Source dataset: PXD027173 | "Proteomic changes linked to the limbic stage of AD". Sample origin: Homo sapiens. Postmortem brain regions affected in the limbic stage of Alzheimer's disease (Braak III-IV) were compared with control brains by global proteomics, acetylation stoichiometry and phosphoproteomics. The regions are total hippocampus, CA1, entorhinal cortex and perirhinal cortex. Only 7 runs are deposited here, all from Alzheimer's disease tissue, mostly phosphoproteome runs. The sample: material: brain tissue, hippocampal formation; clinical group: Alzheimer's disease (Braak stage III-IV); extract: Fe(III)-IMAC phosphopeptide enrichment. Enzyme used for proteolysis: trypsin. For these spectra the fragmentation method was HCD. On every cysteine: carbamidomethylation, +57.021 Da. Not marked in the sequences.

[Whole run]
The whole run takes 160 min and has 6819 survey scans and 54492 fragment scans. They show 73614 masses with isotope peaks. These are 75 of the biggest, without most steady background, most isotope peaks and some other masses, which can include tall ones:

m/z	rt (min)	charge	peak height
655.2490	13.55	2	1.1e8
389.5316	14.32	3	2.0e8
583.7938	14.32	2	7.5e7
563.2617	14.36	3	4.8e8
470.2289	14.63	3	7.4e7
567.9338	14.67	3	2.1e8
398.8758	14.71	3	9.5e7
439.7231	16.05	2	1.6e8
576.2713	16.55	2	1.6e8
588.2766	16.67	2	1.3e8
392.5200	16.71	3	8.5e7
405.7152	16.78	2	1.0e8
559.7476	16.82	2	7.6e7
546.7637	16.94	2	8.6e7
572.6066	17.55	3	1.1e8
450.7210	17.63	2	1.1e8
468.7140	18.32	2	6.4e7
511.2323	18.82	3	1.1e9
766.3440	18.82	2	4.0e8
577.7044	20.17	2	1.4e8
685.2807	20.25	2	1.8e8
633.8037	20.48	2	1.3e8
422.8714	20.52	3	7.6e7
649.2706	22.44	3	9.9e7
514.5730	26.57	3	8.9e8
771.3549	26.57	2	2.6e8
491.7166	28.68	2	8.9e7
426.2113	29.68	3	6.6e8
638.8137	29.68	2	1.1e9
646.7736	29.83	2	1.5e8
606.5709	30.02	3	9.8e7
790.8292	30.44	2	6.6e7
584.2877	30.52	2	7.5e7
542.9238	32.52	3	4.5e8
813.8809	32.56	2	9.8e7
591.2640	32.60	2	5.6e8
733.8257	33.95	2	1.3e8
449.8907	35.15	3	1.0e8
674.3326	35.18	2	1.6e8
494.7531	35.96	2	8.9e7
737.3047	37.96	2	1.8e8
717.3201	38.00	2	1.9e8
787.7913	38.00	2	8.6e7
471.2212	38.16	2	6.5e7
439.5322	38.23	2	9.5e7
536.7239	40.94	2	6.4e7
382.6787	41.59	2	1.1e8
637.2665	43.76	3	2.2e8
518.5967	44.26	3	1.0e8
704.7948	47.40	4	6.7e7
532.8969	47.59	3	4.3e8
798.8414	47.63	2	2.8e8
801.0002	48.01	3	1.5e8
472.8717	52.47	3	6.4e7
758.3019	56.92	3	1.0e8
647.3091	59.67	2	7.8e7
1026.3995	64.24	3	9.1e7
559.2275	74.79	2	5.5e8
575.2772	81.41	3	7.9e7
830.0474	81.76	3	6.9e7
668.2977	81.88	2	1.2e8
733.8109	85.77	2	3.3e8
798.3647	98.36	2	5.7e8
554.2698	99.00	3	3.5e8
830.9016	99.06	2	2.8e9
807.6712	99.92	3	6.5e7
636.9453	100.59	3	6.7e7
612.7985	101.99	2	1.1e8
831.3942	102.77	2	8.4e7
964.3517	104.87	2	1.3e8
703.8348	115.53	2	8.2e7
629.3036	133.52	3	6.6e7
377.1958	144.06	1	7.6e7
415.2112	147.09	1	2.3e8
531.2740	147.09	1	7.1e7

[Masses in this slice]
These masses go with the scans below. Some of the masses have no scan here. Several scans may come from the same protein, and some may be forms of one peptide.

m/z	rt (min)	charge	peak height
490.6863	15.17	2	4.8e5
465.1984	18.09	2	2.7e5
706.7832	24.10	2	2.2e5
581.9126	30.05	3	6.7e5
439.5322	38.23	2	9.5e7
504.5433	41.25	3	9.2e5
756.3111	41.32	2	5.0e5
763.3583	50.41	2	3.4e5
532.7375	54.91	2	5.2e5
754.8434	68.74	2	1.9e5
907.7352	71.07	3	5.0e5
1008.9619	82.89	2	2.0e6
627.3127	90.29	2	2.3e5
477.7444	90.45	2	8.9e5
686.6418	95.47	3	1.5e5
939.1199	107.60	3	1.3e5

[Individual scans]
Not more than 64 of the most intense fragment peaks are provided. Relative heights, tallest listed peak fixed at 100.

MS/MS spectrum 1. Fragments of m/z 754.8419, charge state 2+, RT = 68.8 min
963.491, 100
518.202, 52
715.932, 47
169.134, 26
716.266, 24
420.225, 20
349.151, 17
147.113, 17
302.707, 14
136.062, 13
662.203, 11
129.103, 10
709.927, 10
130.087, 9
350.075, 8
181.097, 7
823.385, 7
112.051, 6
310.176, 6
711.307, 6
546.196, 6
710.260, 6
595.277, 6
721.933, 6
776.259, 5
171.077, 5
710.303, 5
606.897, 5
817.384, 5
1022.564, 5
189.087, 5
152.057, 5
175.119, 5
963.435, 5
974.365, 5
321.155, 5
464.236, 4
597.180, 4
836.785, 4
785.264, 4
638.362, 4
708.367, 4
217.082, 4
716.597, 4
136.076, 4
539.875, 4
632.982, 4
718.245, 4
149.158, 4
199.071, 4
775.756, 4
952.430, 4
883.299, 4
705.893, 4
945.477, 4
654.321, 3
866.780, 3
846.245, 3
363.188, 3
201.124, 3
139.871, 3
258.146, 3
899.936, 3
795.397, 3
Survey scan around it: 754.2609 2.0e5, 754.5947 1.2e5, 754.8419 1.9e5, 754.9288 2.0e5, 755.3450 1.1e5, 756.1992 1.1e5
Top hit: [Gln->pyro-Glu]-QGT[Phospho]PVPASGQAAAYK
Certainty: high, 99%
Alternative assignments: none close
Protein: Voltage-dependent R-type calcium channel subunit alpha-1E (CACNA1E, Q15878)
Fragment assignments:
| m/z | ion |
|---|---|
| 129.103 | y1-H2O+ |
| 130.087 | y1-NH3+ |
| 136.076 | imm Y |
| 147.113 | y1+ |
| 310.176 | y2+ |
| 349.151 | b4-H3PO4+ |
| 350.075 | b3+ |
| 518.202 | a5+ |
| 546.196 | b5+ |
| 708.367 | y7+ |
| 795.397 | y8+ |
| 945.477 | y10-H2O+ |
| 963.491 | y10+ |

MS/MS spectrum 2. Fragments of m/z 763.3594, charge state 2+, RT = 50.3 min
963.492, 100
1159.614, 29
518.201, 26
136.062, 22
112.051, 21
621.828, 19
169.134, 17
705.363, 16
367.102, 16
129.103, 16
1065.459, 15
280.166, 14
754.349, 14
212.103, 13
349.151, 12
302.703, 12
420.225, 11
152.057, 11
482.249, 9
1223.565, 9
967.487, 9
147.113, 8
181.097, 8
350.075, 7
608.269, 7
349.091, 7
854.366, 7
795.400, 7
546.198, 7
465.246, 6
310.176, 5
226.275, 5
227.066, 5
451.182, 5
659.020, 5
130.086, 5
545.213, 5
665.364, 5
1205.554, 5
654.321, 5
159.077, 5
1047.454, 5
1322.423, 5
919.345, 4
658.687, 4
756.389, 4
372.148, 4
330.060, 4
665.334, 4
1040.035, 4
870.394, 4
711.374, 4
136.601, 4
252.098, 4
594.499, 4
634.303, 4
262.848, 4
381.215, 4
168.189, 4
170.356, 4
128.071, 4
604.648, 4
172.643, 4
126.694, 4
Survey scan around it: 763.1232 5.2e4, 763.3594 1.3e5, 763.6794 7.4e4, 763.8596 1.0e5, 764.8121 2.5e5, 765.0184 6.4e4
Relative to scan 1, this peptide measures about 17.04 Da heavier. The peaks in common include that scan's y1+, y2+, y8+ and y10+. Moved by the same mass: that scan's b3+ to 367.102.
Top hit: QGT[Phospho]PVPASGQAAAYK
Certainty: high, 99%
Alternative assignments: none close
Protein: Voltage-dependent R-type calcium channel subunit alpha-1E (CACNA1E, Q15878)
Fragment assignments:
| m/z | ion |
|---|---|
| 129.103 | y1-H2O+ |
| 130.086 | y1-NH3+ |
| 147.113 | y1+ |
| 310.176 | y2+ |
| 349.091 | b3-H2O+ |
| 350.075 | b3-NH3+ |
| 367.102 | b3+ |
| 381.215 | y3+ |
| 465.246 | b5-H3PO4+ |
| 482.249 | y10++ |
| 545.213 | b5-H2O+ |
| 546.198 | b5-NH3+ |
| 621.828 | y13-H3PO4++ |
| 754.349 | precursor-H2O++ |
| 795.400 | y8+ |
| 963.492 | y10+ |
| 1159.614 | y12+ |

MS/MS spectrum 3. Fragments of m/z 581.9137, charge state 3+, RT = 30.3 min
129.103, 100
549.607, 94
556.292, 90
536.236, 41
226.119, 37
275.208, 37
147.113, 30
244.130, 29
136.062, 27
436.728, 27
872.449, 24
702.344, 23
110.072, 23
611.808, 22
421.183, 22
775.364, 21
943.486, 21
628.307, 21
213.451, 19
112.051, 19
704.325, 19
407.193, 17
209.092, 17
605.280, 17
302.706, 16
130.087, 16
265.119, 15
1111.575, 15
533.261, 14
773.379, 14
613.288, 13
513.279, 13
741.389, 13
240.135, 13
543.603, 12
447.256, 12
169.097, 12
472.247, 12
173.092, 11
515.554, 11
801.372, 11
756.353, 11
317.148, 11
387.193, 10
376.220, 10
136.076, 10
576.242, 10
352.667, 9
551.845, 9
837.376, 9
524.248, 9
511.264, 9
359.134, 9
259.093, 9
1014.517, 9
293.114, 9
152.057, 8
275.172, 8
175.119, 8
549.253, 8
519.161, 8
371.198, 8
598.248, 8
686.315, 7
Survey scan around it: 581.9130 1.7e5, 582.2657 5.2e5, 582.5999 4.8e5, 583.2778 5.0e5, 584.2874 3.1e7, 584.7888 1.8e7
Top hit: AEHT[Phospho]PEEEIDHTGAK
Certainty: high, 99%
Alternative assignments: none close
Protein: Heat shock 70 kDa protein 4L (HSPA4L, O95757)
Fragment assignments:
| m/z | ion |
|---|---|
| 110.072 | imm H |
| 129.103 | y1-H2O+ |
| 130.087 | y1-NH3+ |
| 147.113 | y1+ |
| 173.092 | a2+ |
| 275.172 | y3+ |
| 371.198 | y7++ |
| 376.220 | y4+ |
| 421.183 | b4-H3PO4+ |
| 513.279 | y5+ |
| 519.161 | b4+ |
| 549.253 | precursor-H3PO4+++ |
| 576.242 | precursor-NH3+++ |
| 613.288 | y11++ |
| 628.307 | y6+ |
| 741.389 | y7+ |

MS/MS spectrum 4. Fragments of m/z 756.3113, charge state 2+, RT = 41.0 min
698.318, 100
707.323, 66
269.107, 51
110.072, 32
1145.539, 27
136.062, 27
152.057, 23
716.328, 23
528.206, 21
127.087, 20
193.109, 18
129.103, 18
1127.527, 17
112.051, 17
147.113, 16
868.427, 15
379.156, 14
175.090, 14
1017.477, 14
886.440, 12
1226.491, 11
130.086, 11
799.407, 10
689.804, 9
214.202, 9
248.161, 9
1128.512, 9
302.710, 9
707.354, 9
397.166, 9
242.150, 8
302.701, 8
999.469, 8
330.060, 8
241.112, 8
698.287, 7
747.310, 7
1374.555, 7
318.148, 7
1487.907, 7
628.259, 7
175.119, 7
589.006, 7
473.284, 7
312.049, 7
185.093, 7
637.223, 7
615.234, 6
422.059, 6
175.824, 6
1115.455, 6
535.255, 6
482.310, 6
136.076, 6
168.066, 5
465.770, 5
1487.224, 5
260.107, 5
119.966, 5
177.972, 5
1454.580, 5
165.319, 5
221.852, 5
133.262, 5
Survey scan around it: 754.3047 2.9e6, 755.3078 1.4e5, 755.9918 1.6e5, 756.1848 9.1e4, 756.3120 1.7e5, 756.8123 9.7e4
Top hit: HMQMSS[Phospho]QEALNR
Certainty: high, 98%
Alternative assignments: none close
Protein: Voltage-dependent R-type calcium channel subunit alpha-1E (CACNA1E, Q15878)
Fragment assignments:
| m/z | ion |
|---|---|
| 110.072 | imm H |
| 175.119 | y1+ |
| 241.112 | a2+ |
| 269.107 | b2+ |
| 379.156 | b3-H2O+ |
| 397.166 | b3+ |
| 473.284 | y4+ |
| 528.206 | b4+ |
| 615.234 | b5+ |
| 707.323 | precursor-H3PO4++ |
| 747.310 | precursor-H2O++ |
| 799.407 | y7-H3PO4+ |
| 886.440 | y8-H3PO4+ |
| 1017.477 | y9-H3PO4+ |
| 1115.455 | y9+ |
| 1145.539 | y10-H3PO4+ |
| 1226.491 | y10-NH3+ |
| 1374.555 | y11+ |

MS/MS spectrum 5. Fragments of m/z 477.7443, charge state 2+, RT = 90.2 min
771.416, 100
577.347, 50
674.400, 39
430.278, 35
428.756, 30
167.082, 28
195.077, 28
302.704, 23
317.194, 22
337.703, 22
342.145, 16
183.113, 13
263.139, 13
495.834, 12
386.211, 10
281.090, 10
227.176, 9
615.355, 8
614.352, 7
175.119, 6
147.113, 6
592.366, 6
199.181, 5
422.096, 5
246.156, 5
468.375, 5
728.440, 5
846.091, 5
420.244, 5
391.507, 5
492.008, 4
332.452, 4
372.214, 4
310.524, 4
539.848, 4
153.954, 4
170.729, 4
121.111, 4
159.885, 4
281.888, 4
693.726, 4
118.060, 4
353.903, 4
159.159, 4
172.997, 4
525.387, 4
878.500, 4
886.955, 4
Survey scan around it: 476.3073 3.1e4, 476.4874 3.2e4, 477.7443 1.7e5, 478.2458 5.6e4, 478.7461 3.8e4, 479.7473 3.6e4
Top hit: LS[Phospho]PFLAAR
Certainty: high, 99%
Alternative assignments: none close
Protein: TBC1 domain family member 24 (TBC1D24, Q9ULP9)
Fragment assignments:
| m/z | ion |
|---|---|
| 175.119 | y1+ |
| 183.113 | b2-H3PO4+ |
| 246.156 | y2+ |
| 281.090 | b2+ |
| 317.194 | y3+ |
| 337.703 | y6++ |
| 372.214 | y7-H3PO4++ |
| 428.756 | precursor-H3PO4++ |
| 430.278 | y4+ |
| 577.347 | y5+ |
| 674.400 | y6+ |

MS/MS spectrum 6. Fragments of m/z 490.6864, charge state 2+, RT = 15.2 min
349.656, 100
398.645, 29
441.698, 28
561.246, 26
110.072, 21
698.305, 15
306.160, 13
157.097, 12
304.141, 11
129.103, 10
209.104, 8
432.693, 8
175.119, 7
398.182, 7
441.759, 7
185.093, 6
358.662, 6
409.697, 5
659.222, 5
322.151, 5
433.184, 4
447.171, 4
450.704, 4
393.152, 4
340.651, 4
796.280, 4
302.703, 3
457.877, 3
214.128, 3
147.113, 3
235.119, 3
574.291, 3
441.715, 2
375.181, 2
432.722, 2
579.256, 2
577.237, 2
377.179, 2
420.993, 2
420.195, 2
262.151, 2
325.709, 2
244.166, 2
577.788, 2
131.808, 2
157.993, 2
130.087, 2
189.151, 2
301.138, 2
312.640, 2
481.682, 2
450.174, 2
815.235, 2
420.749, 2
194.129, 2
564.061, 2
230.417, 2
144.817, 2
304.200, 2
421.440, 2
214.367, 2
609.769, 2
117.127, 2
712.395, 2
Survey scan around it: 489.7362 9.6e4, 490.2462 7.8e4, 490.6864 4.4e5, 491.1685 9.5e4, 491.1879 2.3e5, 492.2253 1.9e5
Top hit: SPHADS[Phospho]MR
Certainty: high, 98%
Alternative assignments: none close
Protein: Ras-specific guanine nucleotide-releasing factor 1 (RASGRF1, Q13972)
Fragment assignments:
| m/z | ion |
|---|---|
| 110.072 | imm H |
| 157.097 | a2+ |
| 175.119 | y1+ |
| 185.093 | b2+ |
| 209.104 | internal HA |
| 235.119 | internal PH |
| 304.141 | b3-H2O+ |
| 306.160 | y2+ |
| 322.151 | b3+ |
| 349.656 | y6-H3PO4++ |
| 375.181 | b4-H2O+ |
| 398.182 | y7-H3PO4++ |
| 398.645 | y6++ |
| 441.698 | precursor-H3PO4++ |
| 447.171 | y7++ |
| 481.682 | precursor-H2O++ |
| 561.246 | y5-H3PO4+ |
| 577.237 | b6-H3PO4+ |
| 659.222 | y5+ |
| 698.305 | y6-H3PO4+ |
| 796.280 | y6+ |

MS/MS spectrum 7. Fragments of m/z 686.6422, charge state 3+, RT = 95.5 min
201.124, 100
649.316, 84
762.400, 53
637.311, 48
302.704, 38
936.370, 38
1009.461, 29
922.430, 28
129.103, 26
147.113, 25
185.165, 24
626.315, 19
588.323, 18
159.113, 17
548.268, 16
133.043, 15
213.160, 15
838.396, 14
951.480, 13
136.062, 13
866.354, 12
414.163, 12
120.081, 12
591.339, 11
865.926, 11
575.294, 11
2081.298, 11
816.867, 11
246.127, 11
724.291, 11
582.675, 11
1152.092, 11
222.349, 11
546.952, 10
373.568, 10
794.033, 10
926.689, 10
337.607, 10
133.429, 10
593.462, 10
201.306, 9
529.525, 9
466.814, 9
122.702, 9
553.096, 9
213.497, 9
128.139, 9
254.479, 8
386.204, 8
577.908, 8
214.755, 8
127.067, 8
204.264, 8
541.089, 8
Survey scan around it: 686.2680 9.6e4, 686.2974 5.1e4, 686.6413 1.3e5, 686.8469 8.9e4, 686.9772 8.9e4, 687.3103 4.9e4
Top hit: VISQS[Phospho]EPDLSCITANTDK
Certainty: low, 55%
Alternative assignments: VIS[Phospho]QSEPDLSCITANTDK [low, 40%]
Too few site-determining ions to place the modification firmly.
Protein: Voltage-dependent R-type calcium channel subunit alpha-1E (CACNA1E, Q15878)
Fragment assignments for the first candidate:
| m/z | ion |
|---|---|
| 129.103 | y1-H2O+ |
| 133.043 | imm C(cam) |
| 147.113 | y1+ |
| 185.165 | a2+ |
| 213.160 | b2+ |
| 548.268 | y5+ |
| 626.315 | b6-H3PO4+ |
| 649.316 | y6+ |
| 724.291 | b6+ |
| 762.400 | y7+ |
| 838.396 | b8-H3PO4+ |
| 922.430 | y8+ |
| 936.370 | b8+ |
| 951.480 | b9-H3PO4+ |
| 1009.461 | y9+ |

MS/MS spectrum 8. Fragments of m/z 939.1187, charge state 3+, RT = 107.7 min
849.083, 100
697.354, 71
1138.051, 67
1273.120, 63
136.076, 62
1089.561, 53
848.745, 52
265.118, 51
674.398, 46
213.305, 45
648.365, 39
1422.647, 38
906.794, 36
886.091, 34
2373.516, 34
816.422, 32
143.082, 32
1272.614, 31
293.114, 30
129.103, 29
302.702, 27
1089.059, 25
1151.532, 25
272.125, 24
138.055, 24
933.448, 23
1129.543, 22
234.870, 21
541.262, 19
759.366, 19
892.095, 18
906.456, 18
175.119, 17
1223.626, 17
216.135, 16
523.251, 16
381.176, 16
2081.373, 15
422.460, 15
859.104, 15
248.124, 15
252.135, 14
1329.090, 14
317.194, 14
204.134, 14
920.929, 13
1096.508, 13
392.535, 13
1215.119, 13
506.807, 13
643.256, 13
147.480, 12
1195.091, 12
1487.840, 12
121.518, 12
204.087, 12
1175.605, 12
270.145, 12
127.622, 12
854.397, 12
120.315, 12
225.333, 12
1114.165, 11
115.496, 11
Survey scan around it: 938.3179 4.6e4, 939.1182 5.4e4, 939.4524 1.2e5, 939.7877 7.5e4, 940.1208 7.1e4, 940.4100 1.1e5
Against scan 5, this peptide measures about 1860.86 Da heavier. The peaks in common include that scan's y1+, y3+ and y6+.
Top hit: AAEPTAPLSHSASSDPADRLS[Phospho]PFLAAR
Certainty: fairly high, 90%
Alternative assignments: none close
Protein: TBC1 domain family member 24 (TBC1D24, Q9ULP9)
Fragment assignments:
| m/z | ion |
|---|---|
| 143.082 | b2+ |
| 175.119 | y1+ |
| 252.135 | internal PTA-H2O |
| 270.145 | internal PTA |
| 272.125 | b3+ |
| 317.194 | y3+ |
| 506.807 | y9-H3PO4++ |
| 523.251 | b6-H2O+ |
| 541.262 | b6+ |
| 648.365 | y12-H3PO4++ |
| 674.398 | y6+ |
| 697.354 | y12++ |
| 848.745 | y24+++ |
| 849.083 | y24+++ M+1 |
| 906.456 | precursor-H3PO4+++ |
| 906.794 | precursor-H3PO4+++ M+1 |
| 920.929 | y17++ |
| 933.448 | precursor-NH3+++ |
| 1089.059 | y21-H3PO4++ |
| 1089.561 | y21-H3PO4++ M+1 |
| 1129.543 | y21-NH3++ |
| 1138.051 | y21++ |
| 1223.626 | y24-H3PO4++ |
| 1272.614 | y24++ |
| 1273.120 | y24++ M+1 |
| 1422.647 | b15+ |

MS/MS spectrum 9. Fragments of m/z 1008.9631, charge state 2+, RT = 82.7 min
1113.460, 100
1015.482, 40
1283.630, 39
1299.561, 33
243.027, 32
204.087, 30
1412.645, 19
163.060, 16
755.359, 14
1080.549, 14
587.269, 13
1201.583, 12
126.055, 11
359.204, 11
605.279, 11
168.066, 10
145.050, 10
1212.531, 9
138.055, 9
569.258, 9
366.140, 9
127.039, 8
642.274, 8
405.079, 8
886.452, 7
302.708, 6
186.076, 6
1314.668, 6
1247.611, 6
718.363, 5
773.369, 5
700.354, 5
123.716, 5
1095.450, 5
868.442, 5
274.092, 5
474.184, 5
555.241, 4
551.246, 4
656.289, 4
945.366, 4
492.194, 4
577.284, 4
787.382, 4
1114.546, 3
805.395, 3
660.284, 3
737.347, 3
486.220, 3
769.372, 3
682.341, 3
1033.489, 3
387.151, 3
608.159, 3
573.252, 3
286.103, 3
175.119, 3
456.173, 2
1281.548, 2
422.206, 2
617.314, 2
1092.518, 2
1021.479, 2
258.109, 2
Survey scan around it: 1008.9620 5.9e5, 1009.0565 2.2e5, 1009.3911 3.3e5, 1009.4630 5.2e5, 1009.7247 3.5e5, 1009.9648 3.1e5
Top hit: TSSESIISVPASSTSGS[Phospho]PSR
Certainty: low, 55%
Alternative assignments: TSSESIISVPASSTS[Phospho]GSPSR [very low, 15%]; TSSESIISVPASS[Phospho]TSGSPSR [very low, 10%]; TSSESIISVPASST[Phospho]SGSPSR [very low, 5%]
Too few site-determining ions to place the modification firmly.
Protein: Actin-binding LIM protein 2 (ABLIM2, Q6H8Q1)
Fragment assignments for the first candidate:
| m/z | ion |
|---|---|
| 175.119 | y1+ |
| 258.109 | b3-H2O+ |
| 359.204 | y3+ |
| 387.151 | b4-H2O+ |
| 474.184 | b5-H2O+ |
| 492.194 | b5+ |
| 577.284 | a6+ |
| 587.269 | b6-H2O+ |
| 605.279 | b6+ |
| 700.354 | b7-H2O+ |
| 718.363 | b7+ |
| 787.382 | b8-H2O+ |
| 805.395 | b8+ |
| 886.452 | b9-H2O+ |
| 945.366 | y9+ |
| 1015.482 | y11-H3PO4+ |
| 1095.450 | y11-H2O+ |
| 1113.460 | y11+ |
| 1114.546 | y12-H3PO4+ |
| 1201.583 | y13-H3PO4+ |
| 1212.531 | y12+ |
| 1281.548 | y13-H2O+ |
| 1299.561 | y13+ |
| 1314.668 | y14-H3PO4+ |
| 1412.645 | y14+ |

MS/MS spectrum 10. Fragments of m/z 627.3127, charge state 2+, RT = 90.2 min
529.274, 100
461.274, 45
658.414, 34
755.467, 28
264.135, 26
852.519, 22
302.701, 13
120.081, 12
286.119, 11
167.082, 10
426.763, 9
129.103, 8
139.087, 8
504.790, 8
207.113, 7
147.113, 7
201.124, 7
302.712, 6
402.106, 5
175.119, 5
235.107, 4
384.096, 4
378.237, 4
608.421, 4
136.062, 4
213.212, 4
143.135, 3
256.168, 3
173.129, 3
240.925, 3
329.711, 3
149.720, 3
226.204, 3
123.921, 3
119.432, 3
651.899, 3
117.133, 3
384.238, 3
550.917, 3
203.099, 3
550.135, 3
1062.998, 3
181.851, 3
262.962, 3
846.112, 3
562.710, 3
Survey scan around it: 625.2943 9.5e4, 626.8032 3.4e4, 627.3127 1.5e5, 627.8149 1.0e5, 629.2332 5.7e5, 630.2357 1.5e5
Top hit: FSS[Phospho]PPPLSITK
Certainty: high, 99%
Alternative assignments: none close
Protein: Ras-specific guanine nucleotide-releasing factor 1 (RASGRF1, Q13972)
Fragment assignments:
| m/z | ion |
|---|---|
| 120.081 | imm F |
| 129.103 | y1-H2O+ |
| 147.113 | y1+ |
| 173.129 | internal LS-CO |
| 201.124 | internal LS |
| 207.113 | a2+ |
| 235.107 | b2+ |
| 329.711 | y6++ |
| 378.237 | y7++ |
| 384.096 | b3-H2O+ |
| 402.106 | b3+ |
| 426.763 | y8++ |
| 461.274 | y9-H3PO4++ |
| 504.790 | y10-H3PO4++ |
| 658.414 | y6+ |
| 755.467 | y7+ |
| 852.519 | y8+ |

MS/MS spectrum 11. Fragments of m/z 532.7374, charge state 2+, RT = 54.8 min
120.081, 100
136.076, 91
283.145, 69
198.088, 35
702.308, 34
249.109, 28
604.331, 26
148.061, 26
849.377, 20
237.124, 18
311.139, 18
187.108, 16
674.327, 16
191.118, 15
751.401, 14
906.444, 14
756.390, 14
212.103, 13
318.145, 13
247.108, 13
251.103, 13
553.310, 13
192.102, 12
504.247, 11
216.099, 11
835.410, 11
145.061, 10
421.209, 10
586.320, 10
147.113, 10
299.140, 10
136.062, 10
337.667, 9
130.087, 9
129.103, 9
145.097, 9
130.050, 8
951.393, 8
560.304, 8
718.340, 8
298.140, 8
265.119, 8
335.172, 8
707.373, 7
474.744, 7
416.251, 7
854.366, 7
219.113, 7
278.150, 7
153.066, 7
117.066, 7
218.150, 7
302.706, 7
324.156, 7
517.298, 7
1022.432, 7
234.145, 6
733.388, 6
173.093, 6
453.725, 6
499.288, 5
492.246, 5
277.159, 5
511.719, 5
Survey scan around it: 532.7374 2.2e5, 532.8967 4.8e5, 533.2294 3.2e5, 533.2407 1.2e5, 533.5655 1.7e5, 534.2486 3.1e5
Top hit: GSAFSTS[Phospho]ISK
Certainty: fairly high, 85%
Alternative assignments: GSAFST[Phospho]SISK [very low, 5%]; GSAFSTSIS[Phospho]K [very low, 5%]
Too few site-determining ions to place the modification firmly.
Protein: Phenylalanine--tRNA ligase alpha subunit (FARSA, Q9Y285)
Fragment assignments for the first candidate:
| m/z | ion |
|---|---|
| 117.066 | a2+ |
| 120.081 | imm F |
| 129.103 | y1-H2O+ |
| 130.087 | y1-NH3+ |
| 145.061 | b2+ |
| 147.113 | y1+ |
| 198.088 | b3-H2O+ |
| 216.099 | b3+ |
| 234.145 | y2+ |
| 299.140 | y5-H2O++ |
| 416.251 | y4-H3PO4+ |
| 517.298 | y5-H3PO4+ |
| 604.331 | y6-H3PO4+ |
| 702.308 | y6+ |
| 751.401 | y7-H3PO4+ |
| 849.377 | y7+ |

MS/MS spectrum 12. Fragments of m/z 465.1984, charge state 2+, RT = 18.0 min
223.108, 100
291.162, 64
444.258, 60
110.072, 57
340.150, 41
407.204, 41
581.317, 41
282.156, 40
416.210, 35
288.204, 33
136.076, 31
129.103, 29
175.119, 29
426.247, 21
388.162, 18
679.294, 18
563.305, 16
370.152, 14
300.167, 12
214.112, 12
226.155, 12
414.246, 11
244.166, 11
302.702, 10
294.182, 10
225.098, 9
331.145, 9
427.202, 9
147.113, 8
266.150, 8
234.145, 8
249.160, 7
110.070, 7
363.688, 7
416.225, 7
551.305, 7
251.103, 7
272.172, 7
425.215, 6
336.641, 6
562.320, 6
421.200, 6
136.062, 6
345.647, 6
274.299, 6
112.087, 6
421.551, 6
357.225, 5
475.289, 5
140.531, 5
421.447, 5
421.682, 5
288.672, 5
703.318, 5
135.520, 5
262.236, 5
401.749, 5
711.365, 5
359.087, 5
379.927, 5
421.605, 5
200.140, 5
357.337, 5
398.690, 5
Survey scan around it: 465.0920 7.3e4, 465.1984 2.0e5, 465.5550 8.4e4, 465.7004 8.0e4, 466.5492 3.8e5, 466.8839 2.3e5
Top hit: SYHSS[Phospho]LR
Certainty: medium, 80%
Alternative assignments: SYHS[Phospho]SLR [very low, 15%]
Too few site-determining ions to place the modification firmly.
Protein: Voltage-dependent R-type calcium channel subunit alpha-1E (CACNA1E, Q15878)
Fragment assignments for the first candidate:
| m/z | ion |
|---|---|
| 110.072 | imm H |
| 112.087 | imm R-NH3 |
| 136.076 | imm Y |
| 175.119 | y1+ |
| 223.108 | a2+ |
| 225.098 | internal HS |
| 251.103 | b2+ |
| 288.204 | y2+ |
| 291.162 | y5-H3PO4++ |
| 331.145 | y5-H2O++ |
| 340.150 | y5++ |
| 357.225 | y3-H3PO4+ |
| 370.152 | b3-H2O+ |
| 388.162 | b3+ |
| 416.210 | precursor-H3PO4++ |
| 421.682 | y6++ |
| 444.258 | y4-H3PO4+ |
| 581.317 | y5-H3PO4+ |
| 679.294 | y5+ |

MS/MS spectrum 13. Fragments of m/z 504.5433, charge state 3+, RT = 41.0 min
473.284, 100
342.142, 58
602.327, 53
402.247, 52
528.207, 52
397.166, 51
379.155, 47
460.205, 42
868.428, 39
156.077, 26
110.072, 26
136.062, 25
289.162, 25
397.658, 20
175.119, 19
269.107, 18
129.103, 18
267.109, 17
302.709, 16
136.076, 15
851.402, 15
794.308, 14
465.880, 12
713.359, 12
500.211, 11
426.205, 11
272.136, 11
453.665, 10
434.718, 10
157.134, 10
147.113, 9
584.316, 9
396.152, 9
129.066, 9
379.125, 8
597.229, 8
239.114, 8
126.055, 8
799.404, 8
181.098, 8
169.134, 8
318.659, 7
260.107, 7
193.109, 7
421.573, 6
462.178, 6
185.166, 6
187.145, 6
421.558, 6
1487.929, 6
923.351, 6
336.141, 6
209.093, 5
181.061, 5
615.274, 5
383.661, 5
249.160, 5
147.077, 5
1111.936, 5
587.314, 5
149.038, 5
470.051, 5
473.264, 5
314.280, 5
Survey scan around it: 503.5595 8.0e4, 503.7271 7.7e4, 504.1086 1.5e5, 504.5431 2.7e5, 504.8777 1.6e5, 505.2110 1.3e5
The same neutral mass as scan 4, at another charge and at about the same time. Shared peaks include that scan's b2+, b3+, b4+, y1+ and y4+.
Top hit: HMQMSS[Phospho]QEALNR
Certainty: fairly high, 85%
Alternative assignments: HMQMS[Phospho]SQEALNR [very low, 15%]
Too few site-determining ions to place the modification firmly.
Protein: Voltage-dependent R-type calcium channel subunit alpha-1E (CACNA1E, Q15878)
Fragment assignments for the first candidate:
| m/z | ion |
|---|---|
| 110.072 | imm H |
| 175.119 | y1+ |
| 260.107 | internal MQ |
| 269.107 | b2+ |
| 272.136 | y2-NH3+ |
| 289.162 | y2+ |
| 379.155 | b3-H2O+ |
| 397.166 | b3+ |
| 402.247 | y3+ |
| 473.284 | y4+ |
| 500.211 | a4+ |
| 528.207 | b4+ |
| 584.316 | y5-H2O+ |
| 597.229 | b5-H2O+ |
| 602.327 | y5+ |
| 713.359 | y6-NH3+ |
| 799.404 | y7-H3PO4+ |

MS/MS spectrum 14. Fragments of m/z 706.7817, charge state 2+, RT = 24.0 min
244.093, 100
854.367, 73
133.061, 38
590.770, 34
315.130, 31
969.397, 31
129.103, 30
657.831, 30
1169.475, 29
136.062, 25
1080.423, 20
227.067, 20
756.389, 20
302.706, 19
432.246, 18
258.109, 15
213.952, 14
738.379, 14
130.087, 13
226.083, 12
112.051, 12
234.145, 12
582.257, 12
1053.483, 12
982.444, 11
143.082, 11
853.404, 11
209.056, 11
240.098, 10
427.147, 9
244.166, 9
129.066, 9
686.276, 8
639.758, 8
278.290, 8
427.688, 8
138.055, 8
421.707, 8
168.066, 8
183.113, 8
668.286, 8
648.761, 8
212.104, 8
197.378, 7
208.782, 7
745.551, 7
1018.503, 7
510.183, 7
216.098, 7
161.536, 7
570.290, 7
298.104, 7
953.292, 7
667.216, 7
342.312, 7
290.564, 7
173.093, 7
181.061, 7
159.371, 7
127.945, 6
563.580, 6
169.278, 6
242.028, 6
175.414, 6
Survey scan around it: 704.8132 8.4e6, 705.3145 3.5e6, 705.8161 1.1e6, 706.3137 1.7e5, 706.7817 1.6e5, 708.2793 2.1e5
Top hit: DQAEDPASS[Phospho]PTSK
Certainty: medium, 75%
Alternative assignments: DQAEDPAS[Phospho]SPTSK [very low, 25%]
Too few site-determining ions to place the modification firmly.
Protein: Transmembrane protein 132E (TMEM132E, Q6IEE7)
Fragment assignments for the first candidate:
| m/z | ion |
|---|---|
| 129.103 | y1-H2O+ |
| 130.087 | y1-NH3+ |
| 216.098 | a2+ |
| 226.083 | b2-H2O+ |
| 227.067 | b2-NH3+ |
| 234.145 | y2+ |
| 244.093 | b2+ |
| 298.104 | b3-NH3+ |
| 315.130 | b3+ |
| 427.147 | b4-NH3+ |
| 427.688 | y8++ |
| 432.246 | y4+ |
| 686.276 | y6+ |
| 756.389 | y8-H3PO4+ |
| 854.367 | y8+ |
| 969.397 | y9+ |
| 1080.423 | y10-H2O+ |
| 1169.475 | y11+ |

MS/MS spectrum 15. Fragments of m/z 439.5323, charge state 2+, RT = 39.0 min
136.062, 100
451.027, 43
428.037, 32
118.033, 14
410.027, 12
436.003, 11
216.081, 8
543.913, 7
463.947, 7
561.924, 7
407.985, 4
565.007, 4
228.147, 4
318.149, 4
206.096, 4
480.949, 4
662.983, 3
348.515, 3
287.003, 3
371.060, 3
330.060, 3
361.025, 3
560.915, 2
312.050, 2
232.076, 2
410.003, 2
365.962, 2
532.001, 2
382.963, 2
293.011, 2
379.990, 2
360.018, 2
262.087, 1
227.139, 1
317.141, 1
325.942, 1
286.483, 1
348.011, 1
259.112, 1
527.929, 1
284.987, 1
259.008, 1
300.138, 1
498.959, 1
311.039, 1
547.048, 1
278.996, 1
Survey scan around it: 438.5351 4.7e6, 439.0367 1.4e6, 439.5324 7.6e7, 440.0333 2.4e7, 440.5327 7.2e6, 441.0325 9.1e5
Top hit: not identified

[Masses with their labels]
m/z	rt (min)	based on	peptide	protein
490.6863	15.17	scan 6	SPHADS[Phospho]MR	RASGRF1
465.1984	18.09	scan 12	SYHSS[Phospho]LR (site uncertain)	CACNA1E
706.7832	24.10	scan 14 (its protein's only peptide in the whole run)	DQAEDPASS[Phospho]PTSK (site uncertain)	TMEM132E (rests on one peptide)
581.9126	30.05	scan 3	AEHT[Phospho]PEEEIDHTGAK	HSPA4L
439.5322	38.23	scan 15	no label	-
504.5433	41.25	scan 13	HMQMSS[Phospho]QEALNR (site uncertain)	CACNA1E
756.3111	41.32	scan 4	HMQMSS[Phospho]QEALNR	CACNA1E
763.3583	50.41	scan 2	QGT[Phospho]PVPASGQAAAYK	CACNA1E
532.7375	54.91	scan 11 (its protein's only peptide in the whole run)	GSAFSTS[Phospho]ISK (site uncertain)	FARSA (rests on one peptide)
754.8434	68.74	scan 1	[Gln->pyro-Glu]-QGT[Phospho]PVPASGQAAAYK	CACNA1E
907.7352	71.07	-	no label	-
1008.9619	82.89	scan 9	TSSESIISVPASSTSGS[Phospho]PSR (site uncertain)	ABLIM2
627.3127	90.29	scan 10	FSS[Phospho]PPPLSITK	RASGRF1
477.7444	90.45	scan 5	LS[Phospho]PFLAAR	TBC1D24
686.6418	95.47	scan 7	VISQS[Phospho]EPDLSCITANTDK (site uncertain)	CACNA1E
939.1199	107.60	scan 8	AAEPTAPLSHSASSDPADRLS[Phospho]PFLAAR	TBC1D24

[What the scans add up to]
- Scans 1, 2, 4, 7, 12 and 13: 4 peptides of Voltage-dependent R-type calcium channel subunit alpha-1E (CACNA1E, Q15878). These scans cover residues 26-40, 788-799, 1045-1062 and 2053-2059 of its 2313 residues.
- Scans 5 and 8: 2 peptides of TBC1 domain family member 24 (TBC1D24, Q9ULP9). These scans cover residues 460-486 of its 559 residues.
- Scans 6 and 10: 2 peptides of Ras-specific guanine nucleotide-releasing factor 1 (RASGRF1, Q13972). These scans cover residues 232-239 and 737-747 of its 1273 residues.